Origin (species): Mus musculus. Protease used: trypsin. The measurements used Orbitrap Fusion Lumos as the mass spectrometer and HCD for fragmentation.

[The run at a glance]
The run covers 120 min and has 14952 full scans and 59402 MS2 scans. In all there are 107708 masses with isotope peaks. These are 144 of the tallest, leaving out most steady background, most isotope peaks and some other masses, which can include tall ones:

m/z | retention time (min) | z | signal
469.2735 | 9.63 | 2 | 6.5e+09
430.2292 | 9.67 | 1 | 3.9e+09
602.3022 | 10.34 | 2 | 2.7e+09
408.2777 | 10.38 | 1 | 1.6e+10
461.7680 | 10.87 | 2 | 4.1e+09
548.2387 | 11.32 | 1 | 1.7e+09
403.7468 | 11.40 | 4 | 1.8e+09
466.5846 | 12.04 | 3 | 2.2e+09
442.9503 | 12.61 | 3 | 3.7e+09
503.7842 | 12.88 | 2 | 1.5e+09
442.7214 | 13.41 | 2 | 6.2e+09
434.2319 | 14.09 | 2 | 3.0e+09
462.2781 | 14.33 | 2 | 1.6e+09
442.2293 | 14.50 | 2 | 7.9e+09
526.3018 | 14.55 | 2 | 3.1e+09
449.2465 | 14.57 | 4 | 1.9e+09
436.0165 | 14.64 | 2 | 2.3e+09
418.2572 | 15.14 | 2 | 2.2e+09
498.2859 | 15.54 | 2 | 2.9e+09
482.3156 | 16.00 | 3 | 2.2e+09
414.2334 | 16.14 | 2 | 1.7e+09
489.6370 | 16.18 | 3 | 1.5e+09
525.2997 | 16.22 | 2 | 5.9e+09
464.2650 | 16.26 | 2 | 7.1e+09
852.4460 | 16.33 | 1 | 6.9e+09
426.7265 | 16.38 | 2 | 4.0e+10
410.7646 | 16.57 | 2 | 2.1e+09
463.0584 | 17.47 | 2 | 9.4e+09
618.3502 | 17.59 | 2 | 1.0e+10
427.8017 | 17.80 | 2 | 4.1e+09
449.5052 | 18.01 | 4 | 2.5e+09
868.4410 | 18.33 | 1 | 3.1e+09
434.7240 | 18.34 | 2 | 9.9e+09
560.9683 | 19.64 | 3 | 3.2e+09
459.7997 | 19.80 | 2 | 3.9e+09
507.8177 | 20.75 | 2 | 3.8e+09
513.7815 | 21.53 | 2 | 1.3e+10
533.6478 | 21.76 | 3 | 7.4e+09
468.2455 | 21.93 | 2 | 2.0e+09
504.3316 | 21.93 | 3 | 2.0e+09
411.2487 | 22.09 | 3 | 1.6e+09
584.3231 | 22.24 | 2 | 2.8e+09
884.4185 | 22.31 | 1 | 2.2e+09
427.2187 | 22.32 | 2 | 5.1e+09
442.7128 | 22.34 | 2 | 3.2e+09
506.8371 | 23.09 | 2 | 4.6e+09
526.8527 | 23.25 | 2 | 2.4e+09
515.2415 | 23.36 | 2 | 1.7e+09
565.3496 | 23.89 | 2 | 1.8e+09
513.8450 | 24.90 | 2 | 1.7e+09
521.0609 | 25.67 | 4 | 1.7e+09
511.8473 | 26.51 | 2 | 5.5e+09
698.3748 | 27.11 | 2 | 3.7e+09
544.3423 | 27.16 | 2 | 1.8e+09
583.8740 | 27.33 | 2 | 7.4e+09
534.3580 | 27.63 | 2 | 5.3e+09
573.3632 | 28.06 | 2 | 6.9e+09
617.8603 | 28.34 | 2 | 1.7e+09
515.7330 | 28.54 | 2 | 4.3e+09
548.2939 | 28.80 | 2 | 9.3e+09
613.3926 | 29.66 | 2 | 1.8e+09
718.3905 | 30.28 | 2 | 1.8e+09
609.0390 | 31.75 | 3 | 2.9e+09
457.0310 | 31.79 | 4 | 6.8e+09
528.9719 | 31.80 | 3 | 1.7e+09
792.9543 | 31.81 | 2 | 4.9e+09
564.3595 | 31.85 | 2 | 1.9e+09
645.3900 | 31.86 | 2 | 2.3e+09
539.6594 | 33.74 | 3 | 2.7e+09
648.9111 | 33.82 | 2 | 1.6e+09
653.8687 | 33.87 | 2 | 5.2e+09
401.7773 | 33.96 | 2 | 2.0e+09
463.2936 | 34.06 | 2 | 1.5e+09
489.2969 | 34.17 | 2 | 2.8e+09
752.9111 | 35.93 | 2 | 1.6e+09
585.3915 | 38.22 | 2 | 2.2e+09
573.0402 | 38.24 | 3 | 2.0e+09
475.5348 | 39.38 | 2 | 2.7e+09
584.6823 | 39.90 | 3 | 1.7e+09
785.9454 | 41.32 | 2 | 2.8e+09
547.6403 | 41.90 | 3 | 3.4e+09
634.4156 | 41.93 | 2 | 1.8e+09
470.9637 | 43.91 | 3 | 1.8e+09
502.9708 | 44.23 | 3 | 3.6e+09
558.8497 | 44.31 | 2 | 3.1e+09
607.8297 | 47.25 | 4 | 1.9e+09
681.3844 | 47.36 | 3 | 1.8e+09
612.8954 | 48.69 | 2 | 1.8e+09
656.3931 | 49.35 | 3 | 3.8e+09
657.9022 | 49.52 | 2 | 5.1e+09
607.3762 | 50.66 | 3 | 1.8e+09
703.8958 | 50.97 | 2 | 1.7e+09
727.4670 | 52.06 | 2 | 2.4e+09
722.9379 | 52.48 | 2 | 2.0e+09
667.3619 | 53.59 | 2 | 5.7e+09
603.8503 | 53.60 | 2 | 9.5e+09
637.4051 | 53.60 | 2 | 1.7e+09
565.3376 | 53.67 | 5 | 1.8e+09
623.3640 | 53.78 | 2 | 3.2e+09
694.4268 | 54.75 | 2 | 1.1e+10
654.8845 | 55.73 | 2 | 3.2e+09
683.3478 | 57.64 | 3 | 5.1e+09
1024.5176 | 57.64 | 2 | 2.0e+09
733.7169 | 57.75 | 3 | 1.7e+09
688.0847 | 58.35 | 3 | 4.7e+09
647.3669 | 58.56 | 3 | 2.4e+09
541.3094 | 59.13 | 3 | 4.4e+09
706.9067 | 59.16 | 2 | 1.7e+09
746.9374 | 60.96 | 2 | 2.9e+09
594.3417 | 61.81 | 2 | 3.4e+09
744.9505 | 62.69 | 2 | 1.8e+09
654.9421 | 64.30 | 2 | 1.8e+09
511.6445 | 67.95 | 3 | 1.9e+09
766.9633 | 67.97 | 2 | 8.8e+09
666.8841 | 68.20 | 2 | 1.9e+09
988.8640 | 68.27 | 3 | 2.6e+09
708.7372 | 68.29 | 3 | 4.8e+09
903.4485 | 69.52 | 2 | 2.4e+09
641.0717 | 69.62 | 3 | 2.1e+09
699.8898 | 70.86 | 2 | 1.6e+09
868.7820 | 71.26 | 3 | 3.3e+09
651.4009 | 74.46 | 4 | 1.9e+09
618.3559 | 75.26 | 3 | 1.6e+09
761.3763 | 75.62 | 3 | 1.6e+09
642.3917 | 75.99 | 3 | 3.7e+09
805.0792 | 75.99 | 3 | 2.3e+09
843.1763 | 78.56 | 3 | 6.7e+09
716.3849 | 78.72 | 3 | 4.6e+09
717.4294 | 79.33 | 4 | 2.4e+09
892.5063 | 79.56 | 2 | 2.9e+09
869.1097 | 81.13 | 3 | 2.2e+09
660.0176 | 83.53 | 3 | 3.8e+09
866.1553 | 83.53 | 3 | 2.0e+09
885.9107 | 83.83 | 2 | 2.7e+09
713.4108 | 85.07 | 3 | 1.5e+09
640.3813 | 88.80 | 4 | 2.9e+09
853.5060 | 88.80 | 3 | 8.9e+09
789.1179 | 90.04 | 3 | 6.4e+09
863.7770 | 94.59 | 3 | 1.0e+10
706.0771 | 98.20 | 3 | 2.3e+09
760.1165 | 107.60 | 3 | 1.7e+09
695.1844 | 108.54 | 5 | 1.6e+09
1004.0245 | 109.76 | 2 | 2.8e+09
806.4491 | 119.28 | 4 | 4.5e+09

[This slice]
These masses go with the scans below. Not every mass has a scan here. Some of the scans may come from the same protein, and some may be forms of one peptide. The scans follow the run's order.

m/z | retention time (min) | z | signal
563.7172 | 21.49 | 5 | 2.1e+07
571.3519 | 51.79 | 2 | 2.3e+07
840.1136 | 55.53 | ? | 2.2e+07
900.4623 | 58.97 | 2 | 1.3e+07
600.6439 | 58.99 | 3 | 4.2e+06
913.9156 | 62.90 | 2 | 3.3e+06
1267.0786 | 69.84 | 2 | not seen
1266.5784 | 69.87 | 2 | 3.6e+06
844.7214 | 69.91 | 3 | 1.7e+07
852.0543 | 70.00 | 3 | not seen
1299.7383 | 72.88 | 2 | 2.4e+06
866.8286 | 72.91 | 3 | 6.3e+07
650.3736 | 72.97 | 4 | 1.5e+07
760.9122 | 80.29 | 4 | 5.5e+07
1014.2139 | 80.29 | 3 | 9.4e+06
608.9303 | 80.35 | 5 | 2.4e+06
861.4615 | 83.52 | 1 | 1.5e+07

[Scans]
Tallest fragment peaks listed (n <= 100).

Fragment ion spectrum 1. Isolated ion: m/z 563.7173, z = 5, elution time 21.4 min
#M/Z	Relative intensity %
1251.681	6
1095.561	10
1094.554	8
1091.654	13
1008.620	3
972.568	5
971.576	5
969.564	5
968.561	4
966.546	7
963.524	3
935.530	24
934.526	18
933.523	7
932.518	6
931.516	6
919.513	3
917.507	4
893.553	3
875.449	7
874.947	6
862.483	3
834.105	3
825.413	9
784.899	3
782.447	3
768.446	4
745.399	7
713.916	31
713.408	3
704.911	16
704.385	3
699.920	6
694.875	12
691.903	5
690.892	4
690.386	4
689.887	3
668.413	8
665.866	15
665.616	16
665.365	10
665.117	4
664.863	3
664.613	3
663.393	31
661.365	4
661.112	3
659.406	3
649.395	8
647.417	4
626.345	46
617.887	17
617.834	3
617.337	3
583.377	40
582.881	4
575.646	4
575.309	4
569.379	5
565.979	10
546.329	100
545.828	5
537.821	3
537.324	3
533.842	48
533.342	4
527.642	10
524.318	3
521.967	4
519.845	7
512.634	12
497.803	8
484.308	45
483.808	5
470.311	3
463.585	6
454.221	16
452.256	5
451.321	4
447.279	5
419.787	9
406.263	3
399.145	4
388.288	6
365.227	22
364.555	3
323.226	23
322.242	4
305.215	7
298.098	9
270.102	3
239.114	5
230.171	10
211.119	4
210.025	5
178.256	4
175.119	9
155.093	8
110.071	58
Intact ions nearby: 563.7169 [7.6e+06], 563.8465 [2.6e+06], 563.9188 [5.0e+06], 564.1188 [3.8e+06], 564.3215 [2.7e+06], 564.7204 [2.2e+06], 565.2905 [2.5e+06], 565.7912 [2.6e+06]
Suggested sequence: [TMTpro]-TK[TMTpro]EVVC[Carbamidomethyl]THC[Carbamidomethyl]PTGTAGK[TMTpro]R, probability 99%
Source protein: Laminin subunit gamma-1 (Lamc1, P02468)
Ion assignments: 110.071 immonium H, 175.119 y1, 211.119 TH-CO internal, 239.114 TH internal, 270.102 HC[Carbamidomethyl]-CO internal, 298.098 HC[Carbamidomethyl] internal, 305.215 whole tag, 364.555 y8(3+), 399.145 C[Carbamidomethyl]TH internal, 406.263 b1, 419.787 b2(2+), 447.279 y6(2+), 463.585 y10(3+), 484.308 b3(2+), 497.803 y7(2+), 521.967 b8(3+), 533.842 b4(2+), 537.324 y8-H2O(2+), 537.821 y8-NH3(2+), 546.329 y8(2+), 575.309 b9(3+), 575.646 b9(3+) isotope, 583.377 b5(2+), 617.337 y9-H2O(2+), 617.834 y9-NH3(2+), 626.345 y9(2+), 647.417 y3-NH3, 663.393 b6(2+), 694.875 y10(2+), 704.911 b7-H2O(2+), 713.916 b7(2+), 745.399 y11(2+), 782.447 b8(2+), 825.413 y12(2+), 874.947 y13(2+), 875.449 y13(2+) isotope, 893.553 y6, 1091.654 y8, 1095.561 b15-H2O(2+), 1251.681 y9

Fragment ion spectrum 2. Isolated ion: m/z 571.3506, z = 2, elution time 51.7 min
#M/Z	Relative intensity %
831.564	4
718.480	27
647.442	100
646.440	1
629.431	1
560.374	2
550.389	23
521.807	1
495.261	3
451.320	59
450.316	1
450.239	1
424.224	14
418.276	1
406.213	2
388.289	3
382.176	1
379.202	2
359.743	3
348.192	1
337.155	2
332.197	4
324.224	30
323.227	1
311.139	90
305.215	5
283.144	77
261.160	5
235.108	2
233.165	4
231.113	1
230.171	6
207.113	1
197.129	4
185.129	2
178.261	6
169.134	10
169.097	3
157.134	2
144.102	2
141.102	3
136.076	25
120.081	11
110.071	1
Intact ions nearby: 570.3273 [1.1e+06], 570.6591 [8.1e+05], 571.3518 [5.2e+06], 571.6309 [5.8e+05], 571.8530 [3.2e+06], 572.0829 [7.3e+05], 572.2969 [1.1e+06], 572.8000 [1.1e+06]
Suggested sequence: YFIAPVK[TMTpro], probability 98%
Source protein: Laminin subunit gamma-1 (Lamc1, P02468)
Ion assignments: 120.081 immonium F, 136.076 immonium Y, 141.102 AP-CO internal, 157.134 IA-CO internal, 169.097 AP internal, 169.134 PV-CO internal, 185.129 IA internal, 197.129 PV internal, 233.165 FI-CO internal, 261.160 FI internal, 283.144 a2, 305.215 whole tag, 311.139 b2, 332.197 FIA internal, 359.743 y4(2+), 406.213 b3-H2O, 424.224 b3, 451.320 y1, 495.261 b4, 550.389 y2, 629.431 y3-H2O, 647.442 y3, 718.480 y4, 831.564 y5

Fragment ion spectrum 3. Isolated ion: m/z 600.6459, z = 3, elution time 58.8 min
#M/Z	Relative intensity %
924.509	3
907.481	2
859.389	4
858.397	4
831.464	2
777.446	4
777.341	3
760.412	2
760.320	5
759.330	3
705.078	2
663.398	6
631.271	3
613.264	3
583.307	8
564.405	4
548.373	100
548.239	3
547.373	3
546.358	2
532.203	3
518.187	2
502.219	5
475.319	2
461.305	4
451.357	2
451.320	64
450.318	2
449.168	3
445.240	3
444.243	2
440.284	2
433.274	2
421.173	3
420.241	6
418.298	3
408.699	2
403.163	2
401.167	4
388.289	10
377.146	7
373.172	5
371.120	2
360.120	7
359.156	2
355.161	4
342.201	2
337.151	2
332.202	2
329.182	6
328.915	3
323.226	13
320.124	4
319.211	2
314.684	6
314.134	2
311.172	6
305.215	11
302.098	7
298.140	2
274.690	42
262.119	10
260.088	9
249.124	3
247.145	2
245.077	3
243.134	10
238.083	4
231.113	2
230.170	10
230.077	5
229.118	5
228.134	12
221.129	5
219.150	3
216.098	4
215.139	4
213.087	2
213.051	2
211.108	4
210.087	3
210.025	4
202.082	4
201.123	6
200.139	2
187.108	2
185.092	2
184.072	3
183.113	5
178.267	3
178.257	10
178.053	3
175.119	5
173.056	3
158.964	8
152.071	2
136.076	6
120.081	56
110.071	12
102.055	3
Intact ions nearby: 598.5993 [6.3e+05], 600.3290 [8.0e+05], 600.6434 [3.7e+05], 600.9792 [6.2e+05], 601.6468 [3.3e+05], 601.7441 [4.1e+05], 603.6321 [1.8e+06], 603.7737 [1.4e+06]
Suggested sequence: LNTFGDEVFNDPK[TMTpro], probability 99%
Source protein: a variant or close relative of Laminin subunit gamma-1 (Lamc1, P02468)
Ion assignments: 102.055 immonium E, 120.081 immonium F, 173.056 GD internal, 185.092 DP-CO internal, 200.139 a2, 201.123 EV-CO internal, 202.082 ND-CO internal, 211.108 b2-NH3, 213.087 DP internal, 216.098 NT internal, 219.150 VF-CO internal, 221.129 TF-CO internal, 228.134 b2, 229.118 EV internal, 230.077 ND internal, 231.113 TF-H2O internal, 245.077 DE internal, 247.145 VF internal, 249.124 TF internal, 262.119 FN internal, 274.690 y2(2+), 302.098 GDE internal, 305.215 whole tag, 311.172 b3-H2O, 320.124 FGD internal, 329.182 b3, 332.202 y3(2+), 377.146 FND internal, 401.167 GDEV internal, 421.173 TFGD internal, 449.168 FGDE internal, 451.320 y1, 548.373 y2, 631.271 b6-NH3, 663.398 y3, 759.330 b7-H2O, 760.320 b7-NH3, 760.412 y4-NH3, 777.341 b7, 777.446 y4, 858.397 b8-H2O, 859.389 b8-NH3, 907.481 y5-NH3, 924.509 y5

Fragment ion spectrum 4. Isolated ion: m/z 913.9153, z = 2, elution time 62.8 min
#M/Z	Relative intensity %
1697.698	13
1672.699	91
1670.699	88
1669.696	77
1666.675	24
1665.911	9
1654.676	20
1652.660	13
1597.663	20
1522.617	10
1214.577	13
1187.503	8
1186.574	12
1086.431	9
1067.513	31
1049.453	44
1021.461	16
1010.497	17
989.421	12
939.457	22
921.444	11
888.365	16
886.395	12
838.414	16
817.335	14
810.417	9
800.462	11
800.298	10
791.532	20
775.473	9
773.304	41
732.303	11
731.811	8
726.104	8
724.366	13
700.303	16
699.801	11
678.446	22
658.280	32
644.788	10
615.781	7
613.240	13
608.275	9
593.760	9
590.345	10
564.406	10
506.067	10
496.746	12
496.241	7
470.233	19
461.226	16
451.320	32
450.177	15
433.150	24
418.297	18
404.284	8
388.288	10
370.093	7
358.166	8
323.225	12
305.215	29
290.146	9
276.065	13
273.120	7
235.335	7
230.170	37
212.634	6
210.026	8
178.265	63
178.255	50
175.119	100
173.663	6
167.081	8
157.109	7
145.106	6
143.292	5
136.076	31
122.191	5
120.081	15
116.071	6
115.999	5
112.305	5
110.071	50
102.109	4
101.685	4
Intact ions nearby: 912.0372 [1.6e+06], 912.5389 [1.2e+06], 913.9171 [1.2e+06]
Suggested sequence: [TMTpro]-C[Carbamidomethyl]IYN[Ammonia-loss]TAGFYC[Carbamidomethyl]DR, probability 30%
Source protein: Laminin subunit gamma-1 (Lamc1, P02468), if the peptide is right
Ion assignments: 120.081 immonium F, 136.076 immonium Y, 157.109 y1-H2O, 175.119 y1, 273.120 y2-NH3, 290.146 y2, 305.215 whole tag, 433.150 y3-NH3, 450.177 y3, 613.240 y4, 800.298 y6-NH3, 810.417 a4, 817.335 y6, 838.414 b4, 888.365 y7, 921.444 b5-H2O, 939.457 b5, 989.421 y8, 1010.497 b6, 1067.513 b7, 1086.431 y9, 1214.577 b8

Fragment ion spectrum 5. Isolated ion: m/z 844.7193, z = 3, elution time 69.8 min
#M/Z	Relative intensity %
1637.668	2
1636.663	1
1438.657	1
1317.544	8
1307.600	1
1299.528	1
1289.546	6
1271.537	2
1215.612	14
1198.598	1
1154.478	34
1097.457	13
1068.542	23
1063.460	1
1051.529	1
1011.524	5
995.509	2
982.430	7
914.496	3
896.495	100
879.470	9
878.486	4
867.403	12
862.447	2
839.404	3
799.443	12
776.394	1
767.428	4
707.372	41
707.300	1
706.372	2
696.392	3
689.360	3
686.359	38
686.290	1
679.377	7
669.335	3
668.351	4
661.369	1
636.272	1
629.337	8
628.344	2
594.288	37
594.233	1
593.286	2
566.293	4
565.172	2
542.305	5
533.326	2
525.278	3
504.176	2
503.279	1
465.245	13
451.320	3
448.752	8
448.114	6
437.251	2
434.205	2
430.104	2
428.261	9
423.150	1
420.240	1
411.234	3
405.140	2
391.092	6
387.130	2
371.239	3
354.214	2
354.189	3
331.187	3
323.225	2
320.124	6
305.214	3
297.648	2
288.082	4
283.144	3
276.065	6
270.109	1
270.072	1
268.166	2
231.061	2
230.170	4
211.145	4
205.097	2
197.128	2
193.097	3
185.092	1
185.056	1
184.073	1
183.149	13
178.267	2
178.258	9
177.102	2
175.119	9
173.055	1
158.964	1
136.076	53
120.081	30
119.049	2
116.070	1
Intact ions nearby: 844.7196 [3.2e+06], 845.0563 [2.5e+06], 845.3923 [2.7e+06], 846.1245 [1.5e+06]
Suggested sequence: [TMTpro]-C[Carbamidomethyl]ELC[Carbamidomethyl]DDGYFGDPLGSNGPVR, probability 99%
Source protein: Laminin subunit gamma-1 (Lamc1, P02468)
Ion assignments: 120.081 immonium F, 136.076 immonium Y, 173.055 DG internal, 175.119 y1, 177.102 FG-CO internal, 183.149 PL-CO internal, 197.128 PV internal, 205.097 FG internal, 211.145 PL internal, 231.061 DD internal, 268.166 PLG internal, 270.109 GDP internal, 276.065 C[Carbamidomethyl]D internal, 288.082 DDG internal, 305.214 whole tag, 320.124 FGD internal, 354.214 y3-NH3, 371.239 y3, 391.092 C[Carbamidomethyl]DD internal, 411.234 y4-NH3, 428.261 y4, 437.251 a1, 448.114 C[Carbamidomethyl]DDG internal, 448.752 y9(2+), 465.245 b1, 504.176 LC[Carbamidomethyl]DD internal, 525.278 y5-NH3, 542.305 y5, 566.293 a2, 594.288 b2, 629.337 y6, 668.351 y7-H2O, 669.335 y7-NH3, 679.377 a3, 686.359 y7, 689.360 b3-H2O, 707.372 b3, 799.443 y8, 839.404 a4, 867.403 b4, 878.486 y9-H2O, 879.470 y9-NH3, 896.495 y9, 982.430 b5, 1011.524 y10, 1068.542 y11, 1097.457 b6, 1154.478 b7, 1215.612 y12, 1289.546 a8, 1299.528 b8-H2O, 1317.544 b8, 1636.663 b11, 1637.668 b11 isotope

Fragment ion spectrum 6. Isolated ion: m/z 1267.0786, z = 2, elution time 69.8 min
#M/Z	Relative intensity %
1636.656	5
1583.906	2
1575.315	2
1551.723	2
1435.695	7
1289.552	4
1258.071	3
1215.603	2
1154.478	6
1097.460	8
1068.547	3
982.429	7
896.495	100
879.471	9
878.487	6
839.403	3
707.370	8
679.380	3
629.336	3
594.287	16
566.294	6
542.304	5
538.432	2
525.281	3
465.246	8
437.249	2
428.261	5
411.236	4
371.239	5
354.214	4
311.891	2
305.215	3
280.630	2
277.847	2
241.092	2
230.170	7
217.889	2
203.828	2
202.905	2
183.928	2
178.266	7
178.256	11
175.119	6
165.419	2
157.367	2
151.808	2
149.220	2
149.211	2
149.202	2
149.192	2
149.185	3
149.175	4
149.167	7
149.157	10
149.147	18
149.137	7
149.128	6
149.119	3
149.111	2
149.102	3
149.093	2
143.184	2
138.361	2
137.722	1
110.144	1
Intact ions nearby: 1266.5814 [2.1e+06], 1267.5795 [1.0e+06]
Suggested sequence: [TMTpro]-C[Carbamidomethyl]ELC[Carbamidomethyl]DDGYFGDPLGSNGPVR via the M+1 peak, probability 99%
Source protein: Laminin subunit gamma-1 (Lamc1, P02468)
Ion assignments: 175.119 y1, 305.215 whole tag, 354.214 y3-NH3, 371.239 y3, 411.236 y4-NH3, 428.261 y4, 437.249 a1, 465.246 b1, 525.281 y5-NH3, 542.304 y5, 566.294 a2, 594.287 b2, 629.336 y6, 679.380 a3, 707.370 b3, 878.487 y9-H2O, 879.471 y9-NH3, 896.495 y9, 982.429 b5, 1068.547 y11, 1097.460 b6, 1154.478 b7, 1215.603 y12, 1258.071 p-NH3(2+), 1435.695 y14, 1636.656 b11

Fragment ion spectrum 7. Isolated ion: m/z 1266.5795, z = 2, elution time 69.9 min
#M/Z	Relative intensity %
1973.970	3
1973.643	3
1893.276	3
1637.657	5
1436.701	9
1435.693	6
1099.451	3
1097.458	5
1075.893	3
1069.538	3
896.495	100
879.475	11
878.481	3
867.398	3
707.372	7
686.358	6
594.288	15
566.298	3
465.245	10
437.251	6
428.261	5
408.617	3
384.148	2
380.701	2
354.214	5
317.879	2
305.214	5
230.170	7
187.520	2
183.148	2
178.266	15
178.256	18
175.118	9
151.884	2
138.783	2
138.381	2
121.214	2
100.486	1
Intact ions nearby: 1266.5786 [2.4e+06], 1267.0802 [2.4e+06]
Same neutral mass as scan 5, in a different charge state and at about the same time. Shared peaks include that scan's b2, b3, b4, b6, y1, y4, y7 and y9.
Suggested sequence: [TMTpro]-C[Carbamidomethyl]ELC[Carbamidomethyl]DDGYFGDPLGSNGPVR, probability 90%
Source protein: Laminin subunit gamma-1 (Lamc1, P02468)
Ion assignments: 175.118 y1, 305.214 whole tag, 354.214 y3-NH3, 428.261 y4, 437.251 a1, 465.245 b1, 566.298 a2, 594.288 b2, 686.358 y7, 707.372 b3, 867.398 b4, 878.481 y9-H2O, 879.475 y9-NH3, 896.495 y9, 1097.458 b6, 1435.693 y14, 1436.701 y14 isotope

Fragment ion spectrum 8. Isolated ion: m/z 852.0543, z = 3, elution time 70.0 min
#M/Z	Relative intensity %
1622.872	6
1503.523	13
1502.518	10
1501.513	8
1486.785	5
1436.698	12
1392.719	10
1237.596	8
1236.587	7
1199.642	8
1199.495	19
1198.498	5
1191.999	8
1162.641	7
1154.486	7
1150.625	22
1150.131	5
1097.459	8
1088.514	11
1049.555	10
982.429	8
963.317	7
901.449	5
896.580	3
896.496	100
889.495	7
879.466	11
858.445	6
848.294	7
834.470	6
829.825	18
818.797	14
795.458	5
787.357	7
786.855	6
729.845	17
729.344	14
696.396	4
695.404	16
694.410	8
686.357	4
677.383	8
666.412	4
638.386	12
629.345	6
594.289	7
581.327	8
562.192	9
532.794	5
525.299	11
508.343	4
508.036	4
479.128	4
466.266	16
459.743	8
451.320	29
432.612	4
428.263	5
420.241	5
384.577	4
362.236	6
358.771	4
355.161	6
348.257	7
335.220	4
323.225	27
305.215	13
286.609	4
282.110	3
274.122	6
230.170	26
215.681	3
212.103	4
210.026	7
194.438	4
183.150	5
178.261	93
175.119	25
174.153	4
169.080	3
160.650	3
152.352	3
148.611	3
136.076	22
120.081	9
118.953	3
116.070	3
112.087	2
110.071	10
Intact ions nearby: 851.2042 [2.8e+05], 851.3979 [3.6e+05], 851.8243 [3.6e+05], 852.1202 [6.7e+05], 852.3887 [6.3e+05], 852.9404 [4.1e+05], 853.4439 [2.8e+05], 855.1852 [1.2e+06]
Compared with scan 7, this peptide measures about 22.00 Da heavier. The peaks in common include that scan's b2, b6, y1, y4, y7 and y9.
Suggested sequence: [TMTpro]-C[Carbamidomethyl]ELC[Carbamidomethyl]DDGYFGDPLGSNGPVR with a sodium ion in place of a proton (+21.982 Da) (unlocalised), probability 90%
Source protein: Laminin subunit gamma-1 (Lamc1, P02468)
Ion assignments: 112.087 immonium R-NH3, 120.081 immonium F, 136.076 immonium Y, 175.119 y1, 305.215 whole tag, 428.263 y4, 594.289 b2, 629.345 y6, 686.357 y7, 729.344 y14(2+), 729.845 y14(2+) isotope, 786.855 y15(2+), 787.357 y15(2+) isotope, 879.466 y9-NH3, 896.496 y9, 982.429 b5, 1097.459 b6, 1154.486 b7, 1237.596 y12

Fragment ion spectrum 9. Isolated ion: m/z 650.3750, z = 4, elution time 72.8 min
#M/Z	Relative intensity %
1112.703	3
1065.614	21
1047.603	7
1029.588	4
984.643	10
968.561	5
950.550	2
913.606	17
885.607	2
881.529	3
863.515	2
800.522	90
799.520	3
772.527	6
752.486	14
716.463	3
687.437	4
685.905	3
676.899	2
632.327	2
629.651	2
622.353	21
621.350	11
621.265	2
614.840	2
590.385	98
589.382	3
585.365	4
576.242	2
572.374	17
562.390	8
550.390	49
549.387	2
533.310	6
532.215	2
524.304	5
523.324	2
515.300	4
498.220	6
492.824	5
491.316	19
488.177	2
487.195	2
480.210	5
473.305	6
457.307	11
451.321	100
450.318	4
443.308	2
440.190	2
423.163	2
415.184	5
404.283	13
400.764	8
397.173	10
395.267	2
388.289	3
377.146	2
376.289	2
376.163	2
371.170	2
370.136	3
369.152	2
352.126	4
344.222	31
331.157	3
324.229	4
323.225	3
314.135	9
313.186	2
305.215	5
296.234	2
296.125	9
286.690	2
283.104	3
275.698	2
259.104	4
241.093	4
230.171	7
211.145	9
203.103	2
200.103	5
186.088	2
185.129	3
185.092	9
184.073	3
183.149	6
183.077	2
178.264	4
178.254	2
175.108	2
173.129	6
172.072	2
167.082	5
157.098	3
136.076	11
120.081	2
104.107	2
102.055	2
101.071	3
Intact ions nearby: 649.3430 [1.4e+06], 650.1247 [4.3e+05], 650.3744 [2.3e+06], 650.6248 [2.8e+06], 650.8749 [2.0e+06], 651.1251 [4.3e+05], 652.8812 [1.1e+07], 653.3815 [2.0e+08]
Suggested sequence: [TMTpro]-VSVPLIAQGNSYPSETTVK[TMTpro], probability 99%
Source protein: Laminin subunit gamma-1 (Lamc1, P02468)
Ion assignments: 101.071 immonium Q, 102.055 immonium E, 136.076 immonium Y, 157.098 PS-CO internal, 167.082 PS-H2O internal, 172.072 GN internal, 175.108 TT-CO internal, 183.149 PL-CO internal, 185.092 PS internal, 185.129 IA internal, 186.088 QG internal, 200.103 AQ internal, 203.103 TT internal, 211.145 PL internal, 241.093 GNS-H2O internal, 259.104 GNS internal, 275.698 y2(2+), 296.125 PSE-H2O internal, 305.215 whole tag, 313.186 IAQ internal, 314.135 PSE internal, 324.229 PLI internal, 371.170 AQGN internal, 376.289 a1, 395.267 PLIA internal, 404.283 b1, 415.184 PSET internal, 451.321 y1, 473.305 b2-H2O, 491.316 b2, 523.324 PLIAQ internal, 524.304 y7-H2O(2+), 533.310 y7(2+), 550.390 y2, 562.390 a3, 572.374 b3-H2O, 590.385 b3, 614.840 y8(2+), 687.437 b4, 752.486 y4, 772.527 a5, 800.522 b5, 863.515 y5-H2O, 881.529 y5, 885.607 a6, 913.606 b6, 950.550 y6-H2O, 968.561 y6, 984.643 b7, 1047.603 y7-H2O, 1065.614 y7, 1112.703 b8

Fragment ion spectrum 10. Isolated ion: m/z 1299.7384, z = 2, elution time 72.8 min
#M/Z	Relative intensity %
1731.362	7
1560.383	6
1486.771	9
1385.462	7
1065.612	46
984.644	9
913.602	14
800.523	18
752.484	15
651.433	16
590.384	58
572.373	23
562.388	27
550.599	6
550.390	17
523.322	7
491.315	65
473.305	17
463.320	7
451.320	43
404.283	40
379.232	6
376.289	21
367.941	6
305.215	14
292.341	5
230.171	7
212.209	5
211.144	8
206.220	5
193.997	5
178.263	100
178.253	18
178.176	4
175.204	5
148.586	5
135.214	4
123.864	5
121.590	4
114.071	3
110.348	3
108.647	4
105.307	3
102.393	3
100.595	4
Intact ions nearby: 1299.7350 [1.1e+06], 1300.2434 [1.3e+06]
The same neutral mass as scan 9, in a different charge state and at about the same time. The peaks in common include that scan's b3, b5, b6, b7, y1, y2, y4 and y7.
Suggested sequence: [TMTpro]-VSVPLIAQGNSYPSETTVK[TMTpro], probability 99%
Source protein: Laminin subunit gamma-1 (Lamc1, P02468)
Ion assignments: 211.144 PL internal, 305.215 whole tag, 376.289 a1, 404.283 b1, 451.320 y1, 463.320 a2, 473.305 b2-H2O, 491.315 b2, 523.322 PLIAQ internal, 550.390 y2, 562.388 a3, 572.373 b3-H2O, 590.384 b3, 651.433 y3, 752.484 y4, 800.523 b5, 913.602 b6, 984.644 b7, 1065.612 y7, 1486.771 y11

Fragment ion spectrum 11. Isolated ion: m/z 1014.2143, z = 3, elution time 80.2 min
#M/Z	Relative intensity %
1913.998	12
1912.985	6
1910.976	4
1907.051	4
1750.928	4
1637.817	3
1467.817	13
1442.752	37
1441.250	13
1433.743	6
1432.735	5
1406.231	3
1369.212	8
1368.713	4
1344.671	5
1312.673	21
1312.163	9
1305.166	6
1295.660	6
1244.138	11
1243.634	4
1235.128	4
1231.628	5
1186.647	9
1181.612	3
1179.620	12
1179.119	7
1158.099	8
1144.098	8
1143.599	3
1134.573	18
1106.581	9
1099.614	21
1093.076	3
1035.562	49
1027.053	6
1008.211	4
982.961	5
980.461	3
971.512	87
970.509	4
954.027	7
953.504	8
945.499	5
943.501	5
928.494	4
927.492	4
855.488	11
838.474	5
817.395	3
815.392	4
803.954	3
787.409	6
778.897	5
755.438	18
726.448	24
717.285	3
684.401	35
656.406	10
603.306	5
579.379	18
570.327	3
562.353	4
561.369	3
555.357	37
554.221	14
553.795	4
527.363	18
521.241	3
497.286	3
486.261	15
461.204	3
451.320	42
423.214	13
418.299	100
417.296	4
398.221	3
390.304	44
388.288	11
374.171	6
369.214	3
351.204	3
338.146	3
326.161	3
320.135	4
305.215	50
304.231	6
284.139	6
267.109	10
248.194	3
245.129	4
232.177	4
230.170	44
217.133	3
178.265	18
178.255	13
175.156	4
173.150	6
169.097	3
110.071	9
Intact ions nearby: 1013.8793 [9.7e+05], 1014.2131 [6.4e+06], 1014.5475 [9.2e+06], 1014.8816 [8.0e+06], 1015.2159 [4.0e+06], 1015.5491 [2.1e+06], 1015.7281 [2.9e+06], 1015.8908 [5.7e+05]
Suggested sequence: [TMTpro]-LHEATDYPWRPALSPFEFQK[TMTpro], probability 99%
Source protein: Laminin subunit gamma-1 (Lamc1, P02468)
Ion assignments: 110.071 immonium H, 169.097 PA internal, 217.133 PF-CO internal, 245.129 PF internal, 267.109 HE internal, 284.139 PW internal, 305.215 whole tag, 320.135 HEA-H2O internal, 338.146 HEA internal, 369.214 b4-H2O(2+), 374.171 PFE internal, 390.304 a1, 418.299 b1, 451.320 y1, 461.204 SPFE internal, 486.261 b6(2+), 521.241 PFEF internal, 527.363 a2, 555.357 b2, 561.369 y2-H2O, 562.353 y2-NH3, 579.379 y2, 603.306 YPWR internal, 656.406 a3, 684.401 b3, 726.448 y3, 755.438 b4, 778.897 b10-NH3(2+), 787.409 b10(2+), 803.954 y11-NH3(2+), 838.474 b5-H2O, 855.488 y4, 953.504 b6-H2O, 954.027 y13(2+), 971.512 b6, 1008.211 p-H2O(3+), 1027.053 y14-NH3(2+), 1035.562 y14(2+), 1093.076 y15(2+), 1099.614 y6, 1106.581 a7, 1134.573 b7, 1143.599 y16(2+), 1144.098 y16(2+) isotope, 1158.099 b17(2+), 1179.119 y17(2+), 1179.620 y17(2+) isotope, 1186.647 y7, 1231.628 b8, 1235.128 y18-NH3(2+), 1243.634 y18(2+), 1244.138 y18(2+) isotope, 1295.660 b19(2+), 1312.163 y19(2+), 1312.673 y19(2+) isotope, 1467.817 y10, 1907.051 y13

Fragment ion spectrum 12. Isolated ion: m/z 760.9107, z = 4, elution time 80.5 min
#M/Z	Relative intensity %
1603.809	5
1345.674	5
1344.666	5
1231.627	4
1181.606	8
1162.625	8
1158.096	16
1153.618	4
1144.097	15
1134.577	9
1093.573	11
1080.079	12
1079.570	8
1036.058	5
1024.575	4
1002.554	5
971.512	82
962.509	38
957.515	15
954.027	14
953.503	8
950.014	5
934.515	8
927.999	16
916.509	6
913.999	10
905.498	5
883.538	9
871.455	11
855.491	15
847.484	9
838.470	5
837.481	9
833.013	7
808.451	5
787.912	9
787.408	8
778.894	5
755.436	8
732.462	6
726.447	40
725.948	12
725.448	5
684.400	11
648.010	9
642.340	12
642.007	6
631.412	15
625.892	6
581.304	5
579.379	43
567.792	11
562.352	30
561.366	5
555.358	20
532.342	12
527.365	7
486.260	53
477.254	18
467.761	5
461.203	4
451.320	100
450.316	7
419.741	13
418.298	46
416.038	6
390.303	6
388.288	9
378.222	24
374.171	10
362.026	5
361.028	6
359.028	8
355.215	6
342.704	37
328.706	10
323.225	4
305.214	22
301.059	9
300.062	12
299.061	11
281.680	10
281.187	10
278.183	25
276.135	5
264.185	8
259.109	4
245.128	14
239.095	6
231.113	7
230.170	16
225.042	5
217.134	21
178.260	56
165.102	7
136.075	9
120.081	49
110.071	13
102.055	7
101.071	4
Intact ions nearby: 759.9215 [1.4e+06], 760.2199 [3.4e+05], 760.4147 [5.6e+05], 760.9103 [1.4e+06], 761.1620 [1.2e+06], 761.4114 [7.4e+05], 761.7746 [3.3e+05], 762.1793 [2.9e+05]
The same neutral mass as scan 11, in a different charge state and at about the same time. The peaks in common include scan 11's b8, b10(2+), b17(2+), y1, y2, y3, y4 and y13(2+).
Suggested sequence: [TMTpro]-LHEATDYPWRPALSPFEFQK[TMTpro], probability 99%
Source protein: Laminin subunit gamma-1 (Lamc1, P02468)
Ion assignments: 101.071 immonium Q, 102.055 immonium E, 110.071 immonium H, 120.081 immonium F, 136.075 immonium Y, 217.134 PF-CO internal, 245.128 PF internal, 276.135 FQ internal, 278.183 b2(2+), 281.680 y2-NH3(2+), 305.214 whole tag, 342.704 b3(2+), 355.215 y3-NH3(2+), 374.171 PFE internal, 378.222 b4(2+), 390.303 a1, 418.298 b1, 419.741 b5-H2O(2+), 451.320 y1, 461.203 SPFE internal, 477.254 b6-H2O(2+), 486.260 b6(2+), 527.365 a2, 555.358 b2, 561.366 y2-H2O, 562.352 y2-NH3, 567.792 b7(2+), 579.379 y2, 581.304 b12(3+), 648.010 b14(3+), 684.400 b3, 726.447 y3, 755.436 b4, 778.894 b10-NH3(2+), 787.408 b10(2+), 787.912 b10(2+) isotope, 837.481 y4-H2O, 838.470 b5-H2O, 855.491 y4, 871.455 b12(2+), 905.498 y12(2+), 927.999 b13(2+), 953.503 b6-H2O, 954.027 y13(2+), 962.509 b14-H2O(2+), 971.512 b6, 1002.554 y5, 1093.573 b16(2+), 1134.577 b7, 1158.096 b17(2+), 1231.627 b8

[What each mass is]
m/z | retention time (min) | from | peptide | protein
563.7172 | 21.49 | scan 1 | [TMTpro]-TK[TMTpro]EVVC[Carbamidomethyl]THC[Carbamidomethyl]PTGTAGK[TMTpro]R | Lamc1
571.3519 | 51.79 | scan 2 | YFIAPVK[TMTpro] | Lamc1
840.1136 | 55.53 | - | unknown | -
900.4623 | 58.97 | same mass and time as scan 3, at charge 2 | LNTFGDEVFNDPK[TMTpro] | a variant or close relative of Lamc1
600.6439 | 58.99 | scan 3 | LNTFGDEVFNDPK[TMTpro] | a variant or close relative of Lamc1
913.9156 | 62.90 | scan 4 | [TMTpro]-C[Carbamidomethyl]IYN[Ammonia-loss]TAGFYC[Carbamidomethyl]DR (only a guess) | Lamc1, if the peptide is right
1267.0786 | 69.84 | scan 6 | [TMTpro]-C[Carbamidomethyl]ELC[Carbamidomethyl]DDGYFGDPLGSNGPVR via the M+1 peak | Lamc1
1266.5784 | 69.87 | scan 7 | [TMTpro]-C[Carbamidomethyl]ELC[Carbamidomethyl]DDGYFGDPLGSNGPVR | Lamc1
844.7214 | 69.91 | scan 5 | [TMTpro]-C[Carbamidomethyl]ELC[Carbamidomethyl]DDGYFGDPLGSNGPVR | Lamc1
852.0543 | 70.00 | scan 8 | [TMTpro]-C[Carbamidomethyl]ELC[Carbamidomethyl]DDGYFGDPLGSNGPVR plus a sodium ion in place of a proton (+21.982 Da), site not determined | Lamc1
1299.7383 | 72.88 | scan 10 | [TMTpro]-VSVPLIAQGNSYPSETTVK[TMTpro] | Lamc1
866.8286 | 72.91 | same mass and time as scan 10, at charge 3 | [TMTpro]-VSVPLIAQGNSYPSETTVK[TMTpro] | Lamc1
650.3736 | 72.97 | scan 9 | [TMTpro]-VSVPLIAQGNSYPSETTVK[TMTpro] | Lamc1
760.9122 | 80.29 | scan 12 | [TMTpro]-LHEATDYPWRPALSPFEFQK[TMTpro] | Lamc1
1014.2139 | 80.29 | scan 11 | [TMTpro]-LHEATDYPWRPALSPFEFQK[TMTpro] | Lamc1
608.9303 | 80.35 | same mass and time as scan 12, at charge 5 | [TMTpro]-LHEATDYPWRPALSPFEFQK[TMTpro] | Lamc1
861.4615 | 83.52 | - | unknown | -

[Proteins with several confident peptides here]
- Scans 1, 2, 3, 5, 6, 7, 8, 9, 10, 11 and 12: 6 peptides of Laminin subunit gamma-1 (Lamc1, P02468) or of its close relatives. Scan 4 may belong here too.